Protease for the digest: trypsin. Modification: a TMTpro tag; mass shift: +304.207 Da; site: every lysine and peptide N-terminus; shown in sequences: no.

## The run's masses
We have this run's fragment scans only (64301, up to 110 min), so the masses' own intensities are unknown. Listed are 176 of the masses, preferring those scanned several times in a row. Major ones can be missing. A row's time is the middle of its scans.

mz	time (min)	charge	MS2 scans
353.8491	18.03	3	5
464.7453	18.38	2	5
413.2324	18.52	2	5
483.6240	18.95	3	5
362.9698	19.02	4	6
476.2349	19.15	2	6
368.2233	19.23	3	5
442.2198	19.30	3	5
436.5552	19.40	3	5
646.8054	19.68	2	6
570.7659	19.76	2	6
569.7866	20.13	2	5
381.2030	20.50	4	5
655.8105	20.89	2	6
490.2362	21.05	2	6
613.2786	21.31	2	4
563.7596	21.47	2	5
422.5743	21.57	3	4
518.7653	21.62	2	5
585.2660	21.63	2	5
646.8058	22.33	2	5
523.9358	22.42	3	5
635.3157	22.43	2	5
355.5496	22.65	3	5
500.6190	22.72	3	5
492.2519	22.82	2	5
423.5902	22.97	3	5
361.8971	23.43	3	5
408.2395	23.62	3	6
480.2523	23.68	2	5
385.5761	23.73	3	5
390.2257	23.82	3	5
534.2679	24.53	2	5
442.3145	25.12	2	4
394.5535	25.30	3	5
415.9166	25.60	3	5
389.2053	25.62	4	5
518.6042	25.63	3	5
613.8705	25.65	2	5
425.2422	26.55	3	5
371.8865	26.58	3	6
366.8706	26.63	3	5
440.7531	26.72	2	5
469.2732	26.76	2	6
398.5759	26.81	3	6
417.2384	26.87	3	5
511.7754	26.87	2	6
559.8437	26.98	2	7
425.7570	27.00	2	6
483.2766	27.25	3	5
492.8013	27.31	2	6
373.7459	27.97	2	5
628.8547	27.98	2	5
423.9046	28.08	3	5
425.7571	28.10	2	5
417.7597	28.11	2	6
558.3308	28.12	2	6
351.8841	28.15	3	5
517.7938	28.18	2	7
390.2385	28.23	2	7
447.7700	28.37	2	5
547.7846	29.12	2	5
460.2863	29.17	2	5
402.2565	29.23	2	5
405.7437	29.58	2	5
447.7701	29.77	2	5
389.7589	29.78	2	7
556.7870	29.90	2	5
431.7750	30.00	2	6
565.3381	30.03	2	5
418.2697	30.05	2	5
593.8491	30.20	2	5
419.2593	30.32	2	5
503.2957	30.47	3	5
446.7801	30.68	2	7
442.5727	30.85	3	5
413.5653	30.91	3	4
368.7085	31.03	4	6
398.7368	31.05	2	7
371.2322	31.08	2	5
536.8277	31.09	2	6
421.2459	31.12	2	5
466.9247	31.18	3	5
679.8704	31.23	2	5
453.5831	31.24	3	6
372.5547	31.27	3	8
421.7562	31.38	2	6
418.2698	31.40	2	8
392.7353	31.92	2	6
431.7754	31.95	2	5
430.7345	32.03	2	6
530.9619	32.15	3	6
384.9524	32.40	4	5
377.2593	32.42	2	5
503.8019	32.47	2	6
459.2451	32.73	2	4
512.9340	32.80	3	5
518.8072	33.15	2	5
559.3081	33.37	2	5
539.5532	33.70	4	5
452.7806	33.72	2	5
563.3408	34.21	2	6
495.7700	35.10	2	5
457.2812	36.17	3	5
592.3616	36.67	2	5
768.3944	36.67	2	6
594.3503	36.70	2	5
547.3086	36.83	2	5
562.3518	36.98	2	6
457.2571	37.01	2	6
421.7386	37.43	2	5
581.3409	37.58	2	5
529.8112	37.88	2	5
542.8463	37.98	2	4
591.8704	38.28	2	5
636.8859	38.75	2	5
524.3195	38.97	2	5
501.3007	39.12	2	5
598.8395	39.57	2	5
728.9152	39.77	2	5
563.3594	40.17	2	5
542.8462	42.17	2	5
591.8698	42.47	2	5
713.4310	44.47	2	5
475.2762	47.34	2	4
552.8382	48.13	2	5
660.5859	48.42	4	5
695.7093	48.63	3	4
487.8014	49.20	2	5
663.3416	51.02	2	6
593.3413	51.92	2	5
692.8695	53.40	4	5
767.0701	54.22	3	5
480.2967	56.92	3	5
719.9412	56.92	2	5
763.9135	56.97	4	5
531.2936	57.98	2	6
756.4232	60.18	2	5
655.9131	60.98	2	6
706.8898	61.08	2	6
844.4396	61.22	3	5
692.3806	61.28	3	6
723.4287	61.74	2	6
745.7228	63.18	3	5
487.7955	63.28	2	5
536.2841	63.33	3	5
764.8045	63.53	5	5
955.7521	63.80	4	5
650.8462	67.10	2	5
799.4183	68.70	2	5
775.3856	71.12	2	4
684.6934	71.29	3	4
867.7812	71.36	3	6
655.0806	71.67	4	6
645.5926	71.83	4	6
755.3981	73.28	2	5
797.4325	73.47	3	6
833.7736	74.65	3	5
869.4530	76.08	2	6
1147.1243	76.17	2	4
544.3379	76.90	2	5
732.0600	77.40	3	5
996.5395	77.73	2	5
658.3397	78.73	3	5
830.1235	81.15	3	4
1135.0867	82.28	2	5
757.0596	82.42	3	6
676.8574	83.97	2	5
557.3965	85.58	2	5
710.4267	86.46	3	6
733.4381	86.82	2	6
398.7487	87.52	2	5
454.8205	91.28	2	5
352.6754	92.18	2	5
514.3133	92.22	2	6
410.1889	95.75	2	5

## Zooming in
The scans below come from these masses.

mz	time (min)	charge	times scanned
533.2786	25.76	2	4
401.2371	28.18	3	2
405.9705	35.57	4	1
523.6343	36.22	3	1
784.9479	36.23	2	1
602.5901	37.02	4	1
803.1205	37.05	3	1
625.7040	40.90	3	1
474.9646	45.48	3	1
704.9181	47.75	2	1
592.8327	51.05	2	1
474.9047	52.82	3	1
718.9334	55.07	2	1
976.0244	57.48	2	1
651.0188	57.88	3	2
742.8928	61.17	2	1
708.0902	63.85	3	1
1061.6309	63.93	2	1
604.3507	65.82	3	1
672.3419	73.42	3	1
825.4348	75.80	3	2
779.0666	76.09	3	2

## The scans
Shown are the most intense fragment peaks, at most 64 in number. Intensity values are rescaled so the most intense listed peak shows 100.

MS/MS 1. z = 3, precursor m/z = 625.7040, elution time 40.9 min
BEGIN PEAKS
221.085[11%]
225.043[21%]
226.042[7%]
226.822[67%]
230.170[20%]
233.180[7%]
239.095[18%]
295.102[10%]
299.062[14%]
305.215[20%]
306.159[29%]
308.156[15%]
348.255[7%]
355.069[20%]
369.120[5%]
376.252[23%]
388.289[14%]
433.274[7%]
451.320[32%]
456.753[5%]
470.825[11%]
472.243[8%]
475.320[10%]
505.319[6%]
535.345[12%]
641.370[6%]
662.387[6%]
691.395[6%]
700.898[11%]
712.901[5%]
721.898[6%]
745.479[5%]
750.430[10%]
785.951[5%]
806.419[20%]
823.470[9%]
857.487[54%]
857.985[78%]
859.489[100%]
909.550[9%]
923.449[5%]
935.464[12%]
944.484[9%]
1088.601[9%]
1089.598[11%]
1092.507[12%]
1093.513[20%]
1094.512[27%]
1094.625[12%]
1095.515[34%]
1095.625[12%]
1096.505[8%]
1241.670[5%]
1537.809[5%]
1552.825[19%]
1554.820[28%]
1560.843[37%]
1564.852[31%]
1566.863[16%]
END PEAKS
Peptide matches: {"AVSEDEGKK": "99%"}
Marked peaks:
cleaved tag	305.215
a1	348.255
b1	376.252
y1	451.320
y3²⁺	470.825
b2	475.320
y4²⁺	535.345
b4	691.395
y7²⁺	700.898
b8²⁺	712.901
y8²⁺	750.430
b5	806.419
b6	935.464

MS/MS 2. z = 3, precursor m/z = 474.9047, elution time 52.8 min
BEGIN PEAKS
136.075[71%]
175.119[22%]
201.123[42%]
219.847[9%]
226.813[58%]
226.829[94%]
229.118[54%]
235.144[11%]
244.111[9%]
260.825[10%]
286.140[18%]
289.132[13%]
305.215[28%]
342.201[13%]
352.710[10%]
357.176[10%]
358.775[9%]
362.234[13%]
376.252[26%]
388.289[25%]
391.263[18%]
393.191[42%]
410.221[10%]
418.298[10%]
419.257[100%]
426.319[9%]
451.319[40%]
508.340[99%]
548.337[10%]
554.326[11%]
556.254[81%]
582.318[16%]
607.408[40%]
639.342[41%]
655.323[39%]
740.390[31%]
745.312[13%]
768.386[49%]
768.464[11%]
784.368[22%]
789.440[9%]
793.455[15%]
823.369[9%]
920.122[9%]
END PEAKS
Peptide matches: {"NYGEVYSMR": "99%"}
Marked peaks:
imm Y	136.075
y1	175.119
internal EV-CO	201.123
internal EV	229.118
internal GEV	286.140
y2-NH3	289.132
cleaved tag	305.215
a1	391.263
y3	393.191
b1	419.257
a2	554.326
y4	556.254
b2	582.318
b3	639.342
y5	655.323
a4	740.390
b4	768.386
y6	784.368
y7-H2O	823.369

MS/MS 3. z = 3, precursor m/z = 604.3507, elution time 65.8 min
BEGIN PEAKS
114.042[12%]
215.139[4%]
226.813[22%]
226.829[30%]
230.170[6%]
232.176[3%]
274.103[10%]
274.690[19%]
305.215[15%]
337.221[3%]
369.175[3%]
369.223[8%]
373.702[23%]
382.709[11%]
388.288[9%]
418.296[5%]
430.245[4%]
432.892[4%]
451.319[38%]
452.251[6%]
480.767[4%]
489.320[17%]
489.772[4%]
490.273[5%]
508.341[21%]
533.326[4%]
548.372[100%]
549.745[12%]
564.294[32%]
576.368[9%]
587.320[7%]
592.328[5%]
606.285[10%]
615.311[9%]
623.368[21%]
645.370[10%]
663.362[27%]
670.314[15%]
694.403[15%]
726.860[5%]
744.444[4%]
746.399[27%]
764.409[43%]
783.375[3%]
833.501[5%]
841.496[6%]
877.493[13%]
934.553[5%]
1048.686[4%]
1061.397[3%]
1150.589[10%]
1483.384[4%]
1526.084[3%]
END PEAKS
Peptide matches: {"SGDVTLTGDLPK": "99%"}
Marked peaks:
internal TL	215.139
internal TGD	274.103
y2²⁺	274.690
cleaved tag	305.215
y1	451.319
y2	548.372
b3	564.294
b4	663.362
b5-H2O	746.399
b5	764.409
y5	833.501
b6	877.493
y6	934.553
b9	1150.589

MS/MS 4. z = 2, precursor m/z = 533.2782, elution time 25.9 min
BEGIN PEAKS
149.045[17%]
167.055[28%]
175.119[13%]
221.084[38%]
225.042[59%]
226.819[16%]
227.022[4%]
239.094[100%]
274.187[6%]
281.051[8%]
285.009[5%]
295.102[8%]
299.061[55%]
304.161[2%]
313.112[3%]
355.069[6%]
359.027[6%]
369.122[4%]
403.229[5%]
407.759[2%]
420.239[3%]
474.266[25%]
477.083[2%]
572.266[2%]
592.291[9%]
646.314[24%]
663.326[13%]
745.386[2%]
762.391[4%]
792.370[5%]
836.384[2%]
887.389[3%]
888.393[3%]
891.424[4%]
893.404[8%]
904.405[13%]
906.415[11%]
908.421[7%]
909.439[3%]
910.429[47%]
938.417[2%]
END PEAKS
Peptide matches: {"DGDAVER": "98%"}
Marked peaks:
y1	175.119
y2	304.161
y3	403.229
b1	420.239
y4	474.266
y5-NH3	572.266
b3	592.291
y6	646.314
b4	663.326
b5	762.391

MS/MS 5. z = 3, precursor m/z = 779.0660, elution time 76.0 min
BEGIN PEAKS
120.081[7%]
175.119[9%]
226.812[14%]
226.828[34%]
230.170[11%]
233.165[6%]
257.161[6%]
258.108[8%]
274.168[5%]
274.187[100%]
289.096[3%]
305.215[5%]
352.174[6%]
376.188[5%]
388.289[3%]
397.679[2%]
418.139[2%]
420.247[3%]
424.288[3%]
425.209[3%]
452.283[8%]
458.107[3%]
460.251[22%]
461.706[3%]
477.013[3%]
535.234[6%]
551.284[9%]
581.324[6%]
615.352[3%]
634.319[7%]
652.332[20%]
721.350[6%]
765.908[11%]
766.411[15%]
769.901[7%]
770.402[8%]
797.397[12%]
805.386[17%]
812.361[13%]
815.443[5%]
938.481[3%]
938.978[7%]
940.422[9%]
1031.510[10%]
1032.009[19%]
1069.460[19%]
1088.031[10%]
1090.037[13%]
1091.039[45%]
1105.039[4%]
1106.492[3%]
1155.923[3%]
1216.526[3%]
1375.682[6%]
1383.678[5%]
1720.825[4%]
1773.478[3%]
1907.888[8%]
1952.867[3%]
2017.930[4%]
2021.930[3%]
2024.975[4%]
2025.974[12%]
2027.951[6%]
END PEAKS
Peptide matches: {"FETDKWDVMDADVR": "99%"}
Marked peaks:
imm F	120.081
y1	175.119
y2-NH3	257.161
y2	274.187
cleaved tag	305.215
a1	424.288
b1	452.283
y4	460.251
b2	581.324
b5²⁺	615.352
b7²⁺	765.908
b7²⁺ 13C	766.411
y10²⁺	769.901
y10²⁺ 13C	770.402
b4	797.397
y7	805.386
b8²⁺	815.443
b10²⁺	938.481
b10²⁺ 13C	938.978
b12²⁺	1031.510
b12²⁺ 13C	1032.009
y9	1106.492

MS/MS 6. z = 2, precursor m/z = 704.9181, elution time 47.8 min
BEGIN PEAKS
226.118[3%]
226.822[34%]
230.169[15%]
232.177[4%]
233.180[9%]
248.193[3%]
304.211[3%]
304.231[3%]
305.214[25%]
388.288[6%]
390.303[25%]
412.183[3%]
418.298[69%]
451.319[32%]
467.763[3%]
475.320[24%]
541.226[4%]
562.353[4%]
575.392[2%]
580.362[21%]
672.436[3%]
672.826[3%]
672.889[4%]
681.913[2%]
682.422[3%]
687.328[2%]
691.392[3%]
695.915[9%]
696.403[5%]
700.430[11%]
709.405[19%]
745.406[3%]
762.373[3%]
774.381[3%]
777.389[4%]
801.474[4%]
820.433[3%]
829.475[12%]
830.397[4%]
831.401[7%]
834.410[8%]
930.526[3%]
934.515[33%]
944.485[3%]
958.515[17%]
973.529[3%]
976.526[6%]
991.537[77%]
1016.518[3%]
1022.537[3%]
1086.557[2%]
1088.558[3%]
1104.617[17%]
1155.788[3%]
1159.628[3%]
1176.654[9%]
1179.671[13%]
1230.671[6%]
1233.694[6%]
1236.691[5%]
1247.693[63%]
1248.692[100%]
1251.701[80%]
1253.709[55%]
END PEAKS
Peptide matches: {"LGPQEEK": "98%"}
Marked peaks:
internal PQ	226.118
cleaved tag	305.214
a1	390.303
internal GPQE	412.183
b1	418.298
y1	451.319
y5²⁺	467.763
b2	475.320
y2-H2O	562.353
y2	580.362
a4	672.436
b4-H2O	682.422
y3-H2O	691.392
prec-H2O²⁺	695.915
prec-NH3²⁺	696.403
b4	700.430
y3	709.405
a5	801.474
y4-NH3	820.433
b5	829.475
a6	930.526
y5	934.515
b6	958.515
y6-H2O	973.529
y6	991.537

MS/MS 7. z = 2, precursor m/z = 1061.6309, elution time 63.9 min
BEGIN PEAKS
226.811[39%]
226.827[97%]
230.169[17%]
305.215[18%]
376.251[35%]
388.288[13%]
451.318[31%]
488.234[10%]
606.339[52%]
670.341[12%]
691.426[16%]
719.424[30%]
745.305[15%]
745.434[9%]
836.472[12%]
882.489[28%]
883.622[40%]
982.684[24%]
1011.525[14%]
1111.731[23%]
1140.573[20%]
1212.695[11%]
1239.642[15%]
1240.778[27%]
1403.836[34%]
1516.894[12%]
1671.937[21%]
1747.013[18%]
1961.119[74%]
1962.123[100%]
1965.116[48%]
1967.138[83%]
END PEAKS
Peptide matches: {"ATEIYEEVKK": "99%"}
Marked peaks:
cleaved tag	305.215
b1	376.251
y1	451.318
b3	606.339
a4	691.426
b4	719.424
b9²⁺	836.472
b5	882.489
y2	883.622
y3	982.684
b6	1011.525
y4	1111.731
b7	1140.573
b8	1239.642
y5	1240.778
y6	1403.836
b9	1671.937
y9	1747.013

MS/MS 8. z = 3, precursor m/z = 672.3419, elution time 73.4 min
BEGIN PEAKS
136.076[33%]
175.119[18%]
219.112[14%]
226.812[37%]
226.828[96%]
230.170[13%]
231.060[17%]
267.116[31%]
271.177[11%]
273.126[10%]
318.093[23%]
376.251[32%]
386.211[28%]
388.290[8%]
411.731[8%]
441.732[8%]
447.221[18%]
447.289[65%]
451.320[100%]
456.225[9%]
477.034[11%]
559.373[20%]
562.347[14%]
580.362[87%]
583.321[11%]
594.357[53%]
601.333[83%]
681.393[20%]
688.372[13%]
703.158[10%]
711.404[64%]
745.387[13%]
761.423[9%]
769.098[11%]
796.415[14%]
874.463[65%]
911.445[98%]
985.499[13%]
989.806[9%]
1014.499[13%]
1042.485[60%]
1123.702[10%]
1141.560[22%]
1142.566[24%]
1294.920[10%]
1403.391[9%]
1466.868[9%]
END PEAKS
Peptide matches: {"AAFSN[+0.9840]DMVYMEK": "99%"}
Marked peaks:
imm Y	136.076
internal AF	219.112
internal N[+0.9840]D	231.060
internal SN[+0.9840]D	318.093
b1	376.251
b2	447.289
y1	451.320
y2-H2O	562.347
y2	580.362
b3	594.357
b4	681.393
y3	711.404
b5	796.415
y4	874.463
b6	911.445
b7	1042.485
b8	1141.560
b8 13C	1142.566

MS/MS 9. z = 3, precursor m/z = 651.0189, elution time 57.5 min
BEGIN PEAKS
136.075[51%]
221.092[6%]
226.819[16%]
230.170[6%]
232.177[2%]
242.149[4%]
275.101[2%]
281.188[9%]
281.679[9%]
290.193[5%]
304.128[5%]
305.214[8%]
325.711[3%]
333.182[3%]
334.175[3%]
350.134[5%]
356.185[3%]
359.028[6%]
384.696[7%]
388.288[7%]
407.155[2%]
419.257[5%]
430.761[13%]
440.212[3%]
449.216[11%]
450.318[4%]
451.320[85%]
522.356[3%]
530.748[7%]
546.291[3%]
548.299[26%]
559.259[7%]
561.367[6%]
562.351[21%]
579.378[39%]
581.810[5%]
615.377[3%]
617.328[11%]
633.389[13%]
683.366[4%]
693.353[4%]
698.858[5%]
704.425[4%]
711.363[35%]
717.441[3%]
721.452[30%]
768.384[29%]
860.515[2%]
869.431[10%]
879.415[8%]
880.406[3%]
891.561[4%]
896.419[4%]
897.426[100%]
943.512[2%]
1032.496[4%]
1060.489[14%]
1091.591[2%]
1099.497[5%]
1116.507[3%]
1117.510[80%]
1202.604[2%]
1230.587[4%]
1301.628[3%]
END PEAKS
Peptide matches: {"NEYGEYGLAAQK": "99%"}
Marked peaks:
imm Y	136.075
internal YG	221.092
internal GLA	242.149
y2-NH3²⁺	281.679
y2²⁺	290.193
cleaved tag	305.214
y3²⁺	325.711
internal YGL	334.175
internal EYG	350.134
internal GEYG	407.155
b1	419.257
y1	451.320
b2	548.299
y2-H2O	561.367
y2-NH3	562.351
y2	579.378
y3-NH3	633.389
a3	683.366
b3-H2O	693.353
y4-NH3	704.425
b3	711.363
y4	721.452
b4	768.384
a5	869.431
b5-H2O	879.415
b5-NH3	880.406
y6	891.561
b5	897.426
a6	1032.496
b6	1060.489
b7-H2O	1099.497
b7	1117.510
a8	1202.604
b8	1230.587
b9	1301.628

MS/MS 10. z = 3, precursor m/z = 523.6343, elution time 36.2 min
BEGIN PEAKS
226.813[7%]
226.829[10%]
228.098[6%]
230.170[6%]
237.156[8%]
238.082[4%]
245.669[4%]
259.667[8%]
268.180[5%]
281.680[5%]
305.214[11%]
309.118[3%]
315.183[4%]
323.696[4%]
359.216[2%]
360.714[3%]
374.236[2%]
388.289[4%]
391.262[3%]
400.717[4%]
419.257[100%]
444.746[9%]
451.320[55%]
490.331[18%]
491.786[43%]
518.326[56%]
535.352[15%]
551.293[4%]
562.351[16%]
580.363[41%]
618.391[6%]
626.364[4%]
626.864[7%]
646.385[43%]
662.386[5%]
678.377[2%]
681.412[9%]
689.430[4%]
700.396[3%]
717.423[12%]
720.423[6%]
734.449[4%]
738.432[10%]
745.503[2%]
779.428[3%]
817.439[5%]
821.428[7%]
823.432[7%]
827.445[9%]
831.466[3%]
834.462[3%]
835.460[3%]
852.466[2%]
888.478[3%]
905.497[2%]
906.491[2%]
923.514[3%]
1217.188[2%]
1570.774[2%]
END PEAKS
Peptide matches: {"NVQANGTEK": "99%"}
Marked peaks:
y2-H2O²⁺	281.680
cleaved tag	305.214
y4-H2O²⁺	360.714
a1	391.262
b1	419.257
y1	451.320
a2	490.331
b2	518.326
y2-H2O	562.351
y2	580.363
a3	618.391
b3	646.385
y3	681.412
a4	689.430
b4-NH3	700.396
b4	717.423
y4-H2O	720.423
y4	738.432
b5	831.466
y5-H2O	834.462
b6	888.478
y6-H2O	905.497
y6-NH3	906.491
y6	923.514

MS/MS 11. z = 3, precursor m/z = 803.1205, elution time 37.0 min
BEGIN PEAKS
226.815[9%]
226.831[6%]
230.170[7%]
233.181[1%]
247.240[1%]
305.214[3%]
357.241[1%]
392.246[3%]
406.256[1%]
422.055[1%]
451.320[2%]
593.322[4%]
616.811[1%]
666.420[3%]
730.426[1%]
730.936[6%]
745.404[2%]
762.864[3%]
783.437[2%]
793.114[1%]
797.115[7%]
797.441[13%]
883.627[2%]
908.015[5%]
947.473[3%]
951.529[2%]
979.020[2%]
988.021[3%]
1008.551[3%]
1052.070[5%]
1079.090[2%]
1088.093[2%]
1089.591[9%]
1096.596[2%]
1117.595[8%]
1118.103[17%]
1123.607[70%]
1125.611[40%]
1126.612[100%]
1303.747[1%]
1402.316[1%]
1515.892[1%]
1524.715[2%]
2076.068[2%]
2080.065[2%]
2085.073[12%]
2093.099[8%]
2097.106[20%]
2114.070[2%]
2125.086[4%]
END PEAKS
Peptide matches: {"SNSPQEERYEKK": "90%"}
Marked peaks:
cleaved tag	305.214
b1	392.246
y1	451.320
b3	593.322
b8²⁺	616.811
y5²⁺	666.420
y6²⁺	730.936
b10²⁺	762.864
prec-H2O³⁺	797.115
prec-NH3³⁺	797.441
y2	883.627
y9²⁺	908.015
b6	947.473
y10²⁺	951.529
b11²⁺	979.020
y11²⁺	1008.551
b10	1524.715

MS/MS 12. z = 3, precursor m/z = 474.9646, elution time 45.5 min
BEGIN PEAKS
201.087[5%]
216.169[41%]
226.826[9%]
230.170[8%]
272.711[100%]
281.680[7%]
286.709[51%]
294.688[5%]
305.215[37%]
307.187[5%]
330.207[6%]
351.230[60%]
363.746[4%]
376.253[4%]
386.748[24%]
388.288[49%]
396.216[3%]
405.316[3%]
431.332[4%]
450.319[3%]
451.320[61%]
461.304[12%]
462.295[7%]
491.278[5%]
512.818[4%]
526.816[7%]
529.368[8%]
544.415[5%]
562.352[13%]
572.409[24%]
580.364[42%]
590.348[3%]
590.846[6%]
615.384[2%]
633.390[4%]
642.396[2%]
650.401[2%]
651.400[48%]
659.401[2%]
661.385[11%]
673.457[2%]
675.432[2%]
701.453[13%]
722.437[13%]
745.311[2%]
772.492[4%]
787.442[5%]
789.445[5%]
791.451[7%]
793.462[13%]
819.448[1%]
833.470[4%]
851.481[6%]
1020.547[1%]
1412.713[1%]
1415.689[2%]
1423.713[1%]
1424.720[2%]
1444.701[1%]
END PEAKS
Peptide matches: {"SLGLPAEK": "98%"}
Marked peaks:
y2-H2O²⁺	281.680
cleaved tag	305.215
y1	451.320
b3	562.352
y2	580.364
y3-H2O	633.390
y3	651.400
b4	675.432
b5	772.492

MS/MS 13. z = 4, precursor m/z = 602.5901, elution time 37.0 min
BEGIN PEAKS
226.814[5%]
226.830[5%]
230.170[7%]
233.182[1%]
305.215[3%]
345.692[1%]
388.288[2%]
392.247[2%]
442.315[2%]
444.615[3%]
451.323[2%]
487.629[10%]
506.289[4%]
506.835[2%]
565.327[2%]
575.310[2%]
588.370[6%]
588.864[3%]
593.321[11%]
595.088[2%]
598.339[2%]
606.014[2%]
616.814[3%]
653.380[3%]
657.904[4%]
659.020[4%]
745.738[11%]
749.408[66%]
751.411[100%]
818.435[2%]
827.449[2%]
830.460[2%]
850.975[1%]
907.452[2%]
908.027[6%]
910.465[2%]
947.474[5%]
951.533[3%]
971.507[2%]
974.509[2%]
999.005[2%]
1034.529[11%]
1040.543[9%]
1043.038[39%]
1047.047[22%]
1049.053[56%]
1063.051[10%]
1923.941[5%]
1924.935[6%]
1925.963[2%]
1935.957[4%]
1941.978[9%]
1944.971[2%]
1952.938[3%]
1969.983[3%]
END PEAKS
The same neutral mass as scan 11, in a different charge state and at about the same time. Recurring here: scan 11's b1, b3, b6, b8²⁺, y1, y9²⁺ and y10²⁺.
Peptide matches: {"SNSPQEERYEKK": "99%"}
Marked peaks:
cleaved tag	305.215
b1	392.247
y2²⁺	442.315
y5³⁺	444.615
y1	451.323
y6³⁺	487.629
b2	506.289
y3²⁺	506.835
a3	565.327
b3-H2O	575.310
y4²⁺	588.370
b3	593.321
prec-NH3⁴⁺	598.339
b8²⁺	616.814
y5-NH3²⁺	657.904
b5	818.435
y8-NH3²⁺	850.975
y9²⁺	908.027
b6	947.474
y10²⁺	951.533

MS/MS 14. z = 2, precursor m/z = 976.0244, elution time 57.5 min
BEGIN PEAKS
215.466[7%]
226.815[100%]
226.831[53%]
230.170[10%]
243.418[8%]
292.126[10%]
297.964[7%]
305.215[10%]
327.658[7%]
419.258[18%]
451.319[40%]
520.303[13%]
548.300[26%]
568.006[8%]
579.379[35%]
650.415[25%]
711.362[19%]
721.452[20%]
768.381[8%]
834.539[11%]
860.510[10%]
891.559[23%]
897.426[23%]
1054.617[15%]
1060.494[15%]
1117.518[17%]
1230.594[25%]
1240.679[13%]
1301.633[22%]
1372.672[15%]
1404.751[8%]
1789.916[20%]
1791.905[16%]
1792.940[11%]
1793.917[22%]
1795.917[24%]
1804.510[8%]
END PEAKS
Same neutral mass as scan 9, at another charge and at about the same time. The peaks in common include that scan's b6, b7, b8, b9, y1, y2, y4 and y6.
Peptide matches: {"NEYGEYGLAAQK": "99%"}
Marked peaks:
cleaved tag	305.215
b1	419.258
y1	451.319
a2	520.303
b2	548.300
y2	579.379
y3	650.415
b3	711.362
y4	721.452
b4	768.381
y5	834.539
y6	891.559
b5	897.426
y7	1054.617
b6	1060.494
b7	1117.518
b8	1230.594
y9	1240.679
b9	1301.633
b10	1372.672

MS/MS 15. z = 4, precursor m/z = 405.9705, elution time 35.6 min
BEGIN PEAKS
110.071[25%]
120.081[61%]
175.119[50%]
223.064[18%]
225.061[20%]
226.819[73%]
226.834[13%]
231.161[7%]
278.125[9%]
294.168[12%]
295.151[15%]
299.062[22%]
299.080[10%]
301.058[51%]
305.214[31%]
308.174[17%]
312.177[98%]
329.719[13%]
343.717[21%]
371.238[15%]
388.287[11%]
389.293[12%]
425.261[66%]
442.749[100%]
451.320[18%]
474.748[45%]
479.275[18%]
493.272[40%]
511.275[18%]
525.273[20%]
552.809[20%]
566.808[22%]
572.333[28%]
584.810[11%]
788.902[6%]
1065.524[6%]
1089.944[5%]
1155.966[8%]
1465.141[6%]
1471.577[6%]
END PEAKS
Peptide matches: {"RPQM[+15.9949]DTFIHR": "99%"}
Marked peaks:
imm H	110.071
imm F	120.081
y1	175.119
b1²⁺	231.161
y2-H2O	294.168
y2-NH3	295.151
cleaved tag	305.214
y2	312.177
b3²⁺	343.717
y3	425.261
b5²⁺	474.748
b6²⁺	525.273
y4	572.333

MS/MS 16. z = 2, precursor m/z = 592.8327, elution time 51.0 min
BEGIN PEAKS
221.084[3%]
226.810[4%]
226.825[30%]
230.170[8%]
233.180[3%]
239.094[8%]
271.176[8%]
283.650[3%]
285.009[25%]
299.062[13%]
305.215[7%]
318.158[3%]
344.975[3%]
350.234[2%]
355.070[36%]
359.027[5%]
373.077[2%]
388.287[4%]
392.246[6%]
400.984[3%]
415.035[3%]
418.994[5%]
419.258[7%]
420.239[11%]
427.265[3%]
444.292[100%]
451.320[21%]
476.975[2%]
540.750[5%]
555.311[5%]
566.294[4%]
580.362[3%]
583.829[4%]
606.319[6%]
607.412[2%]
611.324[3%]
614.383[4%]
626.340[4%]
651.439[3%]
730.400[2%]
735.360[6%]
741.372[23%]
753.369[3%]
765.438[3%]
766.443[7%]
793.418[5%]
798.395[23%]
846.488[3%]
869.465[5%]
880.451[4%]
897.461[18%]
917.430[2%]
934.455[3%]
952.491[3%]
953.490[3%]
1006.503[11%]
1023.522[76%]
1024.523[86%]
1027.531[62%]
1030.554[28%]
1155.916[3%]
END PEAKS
Peptide matches: {"SYADGVLR": "98%"}
Marked peaks:
y2-NH3	271.176
cleaved tag	305.215
b1	392.246
y4-NH3	427.265
y4	444.292
b2	555.311
prec-H2O²⁺	583.829
b3	626.340
b4	741.372
y7	793.418
b5	798.395
a6	869.465
b6	897.461

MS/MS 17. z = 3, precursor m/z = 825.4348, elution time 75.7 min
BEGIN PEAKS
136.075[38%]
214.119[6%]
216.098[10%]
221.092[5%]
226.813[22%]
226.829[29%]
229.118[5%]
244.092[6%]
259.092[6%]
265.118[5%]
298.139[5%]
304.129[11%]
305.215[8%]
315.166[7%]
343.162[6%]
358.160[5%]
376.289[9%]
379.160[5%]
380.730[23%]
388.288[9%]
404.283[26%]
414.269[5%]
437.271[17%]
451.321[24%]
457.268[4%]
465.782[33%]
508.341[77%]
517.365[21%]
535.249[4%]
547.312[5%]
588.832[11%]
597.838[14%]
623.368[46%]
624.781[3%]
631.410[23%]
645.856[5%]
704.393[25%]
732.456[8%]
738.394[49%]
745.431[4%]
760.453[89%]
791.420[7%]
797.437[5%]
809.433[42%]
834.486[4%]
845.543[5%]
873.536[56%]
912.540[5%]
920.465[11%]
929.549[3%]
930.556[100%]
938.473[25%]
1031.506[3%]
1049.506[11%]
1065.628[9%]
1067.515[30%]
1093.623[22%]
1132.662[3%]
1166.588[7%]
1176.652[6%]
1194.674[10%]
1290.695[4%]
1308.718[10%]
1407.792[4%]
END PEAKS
Peptide matches: {"VLNELGYTNVEEADDGK": "99%"}
Marked peaks:
imm Y	136.075
internal NV	214.119
internal TN	216.098
internal GY	221.092
internal VE	229.118
internal NE	244.092
internal EE	259.092
internal YT	265.118
cleaved tag	305.215
internal TNV	315.166
internal NVE	343.162
internal VEE	358.160
a1	376.289
internal YTN	379.160
b1	404.283
y1	451.321
y2	508.341
b2	517.365
y3	623.368
b3	631.410
a4	732.456
y4	738.394
b4	760.453
y5-H2O	791.420
y5	809.433
a5	845.543
b5	873.536
b6-H2O	912.540
y6-H2O	920.465
b6	930.556
y6	938.473
y7-H2O	1049.506
a7	1065.628
y7	1067.515
b7	1093.623
y8	1166.588
b8-H2O	1176.652
b8	1194.674
b9-H2O	1290.695
b9	1308.718
b10	1407.792

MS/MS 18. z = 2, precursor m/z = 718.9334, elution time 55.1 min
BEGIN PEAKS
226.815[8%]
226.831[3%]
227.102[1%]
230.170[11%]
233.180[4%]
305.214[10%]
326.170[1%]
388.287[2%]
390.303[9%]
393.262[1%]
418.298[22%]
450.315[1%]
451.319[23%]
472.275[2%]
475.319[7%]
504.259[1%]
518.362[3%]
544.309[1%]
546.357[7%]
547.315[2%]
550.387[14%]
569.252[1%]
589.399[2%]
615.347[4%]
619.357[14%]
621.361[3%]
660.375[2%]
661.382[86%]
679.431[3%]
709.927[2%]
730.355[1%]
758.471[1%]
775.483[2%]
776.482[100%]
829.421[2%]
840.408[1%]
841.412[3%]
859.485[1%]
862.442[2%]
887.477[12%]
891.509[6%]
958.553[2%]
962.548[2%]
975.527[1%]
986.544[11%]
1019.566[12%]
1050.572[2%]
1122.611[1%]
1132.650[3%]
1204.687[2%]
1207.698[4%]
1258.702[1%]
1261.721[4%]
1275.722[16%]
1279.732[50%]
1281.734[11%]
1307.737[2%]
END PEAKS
Peptide matches: {"LGADPEVK": "99%"}
Marked peaks:
internal PE	227.102
cleaved tag	305.214
internal PEV	326.170
a1	390.303
b1	418.298
y1	451.319
b2	475.319
a3	518.362
b3	546.357
y2	550.387
b4	661.382
y3	679.431
prec-H2O²⁺	709.927
y4-H2O	758.471
y4	776.482
a6	859.485
b6	887.477
y5	891.509
a7	958.553
y6	962.548
b7	986.544
y7	1019.566

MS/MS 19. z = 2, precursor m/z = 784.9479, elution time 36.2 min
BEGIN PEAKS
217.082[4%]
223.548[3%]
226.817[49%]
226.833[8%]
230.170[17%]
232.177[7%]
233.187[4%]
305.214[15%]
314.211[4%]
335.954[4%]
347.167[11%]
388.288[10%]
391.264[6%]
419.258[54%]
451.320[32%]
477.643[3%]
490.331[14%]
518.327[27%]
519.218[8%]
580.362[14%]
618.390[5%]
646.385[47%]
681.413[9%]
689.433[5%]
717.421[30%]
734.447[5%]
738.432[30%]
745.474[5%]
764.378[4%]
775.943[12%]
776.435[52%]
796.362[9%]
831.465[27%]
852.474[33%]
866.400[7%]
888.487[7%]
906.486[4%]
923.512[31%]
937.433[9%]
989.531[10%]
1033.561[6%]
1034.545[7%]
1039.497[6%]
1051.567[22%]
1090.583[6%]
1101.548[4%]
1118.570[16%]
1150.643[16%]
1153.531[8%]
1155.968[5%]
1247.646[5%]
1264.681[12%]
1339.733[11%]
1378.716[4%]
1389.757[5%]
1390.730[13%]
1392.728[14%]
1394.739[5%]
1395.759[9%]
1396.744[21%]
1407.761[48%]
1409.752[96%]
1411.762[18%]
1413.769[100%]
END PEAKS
The same neutral mass as scan 10, at another charge and at about the same time. Shared peaks include scan 10's b4, b5, b6, y1, y2, y3, y4 and y6.
Peptide matches: {"NVQANGTEK": "99%"}
Marked peaks:
cleaved tag	305.214
a1	391.264
b1	419.258
y1	451.320
a2	490.331
b2	518.327
y2	580.362
a3	618.390
b3	646.385
y3	681.413
b4	717.421
y4	738.432
prec-H2O²⁺	775.943
prec-NH3²⁺	776.435
b5	831.465
y5	852.474
b6	888.487
y6-NH3	906.486
y6	923.512
b7	989.531
y7-H2O	1033.561
y7-NH3	1034.545
y7	1051.567
a8	1090.583
b8-NH3	1101.548
b8	1118.570
y8	1150.643

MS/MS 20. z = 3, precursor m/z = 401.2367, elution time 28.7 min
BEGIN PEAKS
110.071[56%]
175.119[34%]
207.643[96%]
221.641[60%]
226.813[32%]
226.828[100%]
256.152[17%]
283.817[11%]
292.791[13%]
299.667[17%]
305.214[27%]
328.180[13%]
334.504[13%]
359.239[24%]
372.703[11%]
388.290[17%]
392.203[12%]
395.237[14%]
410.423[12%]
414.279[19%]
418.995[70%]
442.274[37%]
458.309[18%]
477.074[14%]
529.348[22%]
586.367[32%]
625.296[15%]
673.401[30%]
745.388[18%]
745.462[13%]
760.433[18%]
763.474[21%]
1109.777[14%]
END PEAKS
Peptide matches: {"HSSGAVLAR": "99%"}
Marked peaks:
imm H	110.071
y1	175.119
b1²⁺	221.641
b2-H2O²⁺	256.152
b3-H2O²⁺	299.667
cleaved tag	305.214
b4-H2O²⁺	328.180
y3	359.239
b5²⁺	372.703
prec-H2O³⁺	395.237
a1	414.279
b1	442.274
y4	458.309
y5	529.348
y6	586.367
y7	673.401
y8	760.433

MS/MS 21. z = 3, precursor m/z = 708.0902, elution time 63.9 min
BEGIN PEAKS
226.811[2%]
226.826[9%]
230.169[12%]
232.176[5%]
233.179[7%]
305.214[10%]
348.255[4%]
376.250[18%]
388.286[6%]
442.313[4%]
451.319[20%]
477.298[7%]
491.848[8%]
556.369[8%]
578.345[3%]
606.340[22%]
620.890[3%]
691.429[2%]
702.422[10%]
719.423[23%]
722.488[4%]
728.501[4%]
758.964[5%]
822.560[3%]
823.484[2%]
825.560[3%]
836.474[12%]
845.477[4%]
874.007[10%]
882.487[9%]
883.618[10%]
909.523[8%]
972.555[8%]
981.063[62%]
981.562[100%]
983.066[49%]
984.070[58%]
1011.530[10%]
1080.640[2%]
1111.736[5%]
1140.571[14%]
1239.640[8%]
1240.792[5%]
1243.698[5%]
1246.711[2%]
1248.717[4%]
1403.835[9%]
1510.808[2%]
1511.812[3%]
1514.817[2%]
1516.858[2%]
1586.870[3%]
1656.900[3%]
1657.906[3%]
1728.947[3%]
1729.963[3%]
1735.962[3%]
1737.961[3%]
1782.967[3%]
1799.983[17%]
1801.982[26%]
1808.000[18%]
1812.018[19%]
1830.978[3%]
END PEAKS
Same neutral mass as scan 7, at another charge and at about the same time. Shared peaks include that scan's b6, b7, b8, b9²⁺, y1, y2, y4 and y6.
Peptide matches: {"ATEIYEEVKK": "99%"}
Marked peaks:
cleaved tag	305.214
a1	348.255
b1	376.250
y2²⁺	442.313
y1	451.319
b2	477.298
y3²⁺	491.848
y4²⁺	556.369
a3	578.345
b3	606.340
y5²⁺	620.890
a4	691.429
y6²⁺	702.422
b4	719.423
y7²⁺	758.964
y8²⁺	823.484
b9²⁺	836.474
y9²⁺	874.007
b5	882.487
y2	883.618
b6	1011.530
y4	1111.736
b7	1140.571
b8	1239.640
y6	1403.835

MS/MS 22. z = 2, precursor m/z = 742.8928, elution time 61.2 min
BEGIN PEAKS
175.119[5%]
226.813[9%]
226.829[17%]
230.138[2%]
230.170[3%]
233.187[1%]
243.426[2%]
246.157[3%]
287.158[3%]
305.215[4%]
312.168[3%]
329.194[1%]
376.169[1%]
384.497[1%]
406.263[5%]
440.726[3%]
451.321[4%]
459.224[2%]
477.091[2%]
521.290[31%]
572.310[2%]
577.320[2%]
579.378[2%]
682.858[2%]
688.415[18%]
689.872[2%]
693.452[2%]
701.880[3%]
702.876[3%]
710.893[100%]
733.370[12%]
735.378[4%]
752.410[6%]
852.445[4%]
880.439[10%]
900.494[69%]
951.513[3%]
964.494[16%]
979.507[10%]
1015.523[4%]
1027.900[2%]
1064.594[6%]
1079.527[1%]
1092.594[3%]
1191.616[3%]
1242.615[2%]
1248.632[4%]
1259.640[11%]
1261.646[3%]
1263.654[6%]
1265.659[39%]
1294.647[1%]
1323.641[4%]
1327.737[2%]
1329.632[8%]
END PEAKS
Peptide matches: {"TDPDFVIM[+15.9949]AR": "99%"}
Marked peaks:
y1	175.119
y2	246.157
cleaved tag	305.215
y3-CH4SO	329.194
y3-NH3	376.169
b1	406.263
internal PDFV	459.224
b2	521.290
internal PDFVI	572.310
y6-CH4SO	688.415
prec-CH4SO²⁺	710.893
b4	733.370
y6	752.410
a5	852.445
b5	880.439
y8-CH4SO	900.494
a6	951.513
y8	964.494
b6	979.507
y9-CH4SO	1015.523
a7	1064.594
y9	1079.527
b7	1092.594

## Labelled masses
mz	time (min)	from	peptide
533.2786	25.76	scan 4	DGDAVER
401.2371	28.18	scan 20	HSSGAVLAR
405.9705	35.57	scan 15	RPQM[+15.9949]DTFIHR
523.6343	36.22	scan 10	NVQANGTEK
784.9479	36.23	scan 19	NVQANGTEK
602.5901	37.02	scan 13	SNSPQEERYEKK
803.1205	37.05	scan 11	SNSPQEERYEKK
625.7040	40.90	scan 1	AVSEDEGKK
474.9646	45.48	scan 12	SLGLPAEK
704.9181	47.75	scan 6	LGPQEEK
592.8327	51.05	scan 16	SYADGVLR
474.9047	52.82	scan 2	NYGEVYSMR
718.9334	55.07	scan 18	LGADPEVK
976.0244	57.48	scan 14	NEYGEYGLAAQK
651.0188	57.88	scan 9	NEYGEYGLAAQK
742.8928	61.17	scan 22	TDPDFVIM[+15.9949]AR
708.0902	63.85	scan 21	ATEIYEEVKK
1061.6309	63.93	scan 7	ATEIYEEVKK
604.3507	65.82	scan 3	SGDVTLTGDLPK
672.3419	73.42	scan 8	AAFSN[+0.9840]DMVYMEK
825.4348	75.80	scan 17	VLNELGYTNVEEADDGK
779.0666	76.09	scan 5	FETDKWDVMDADVR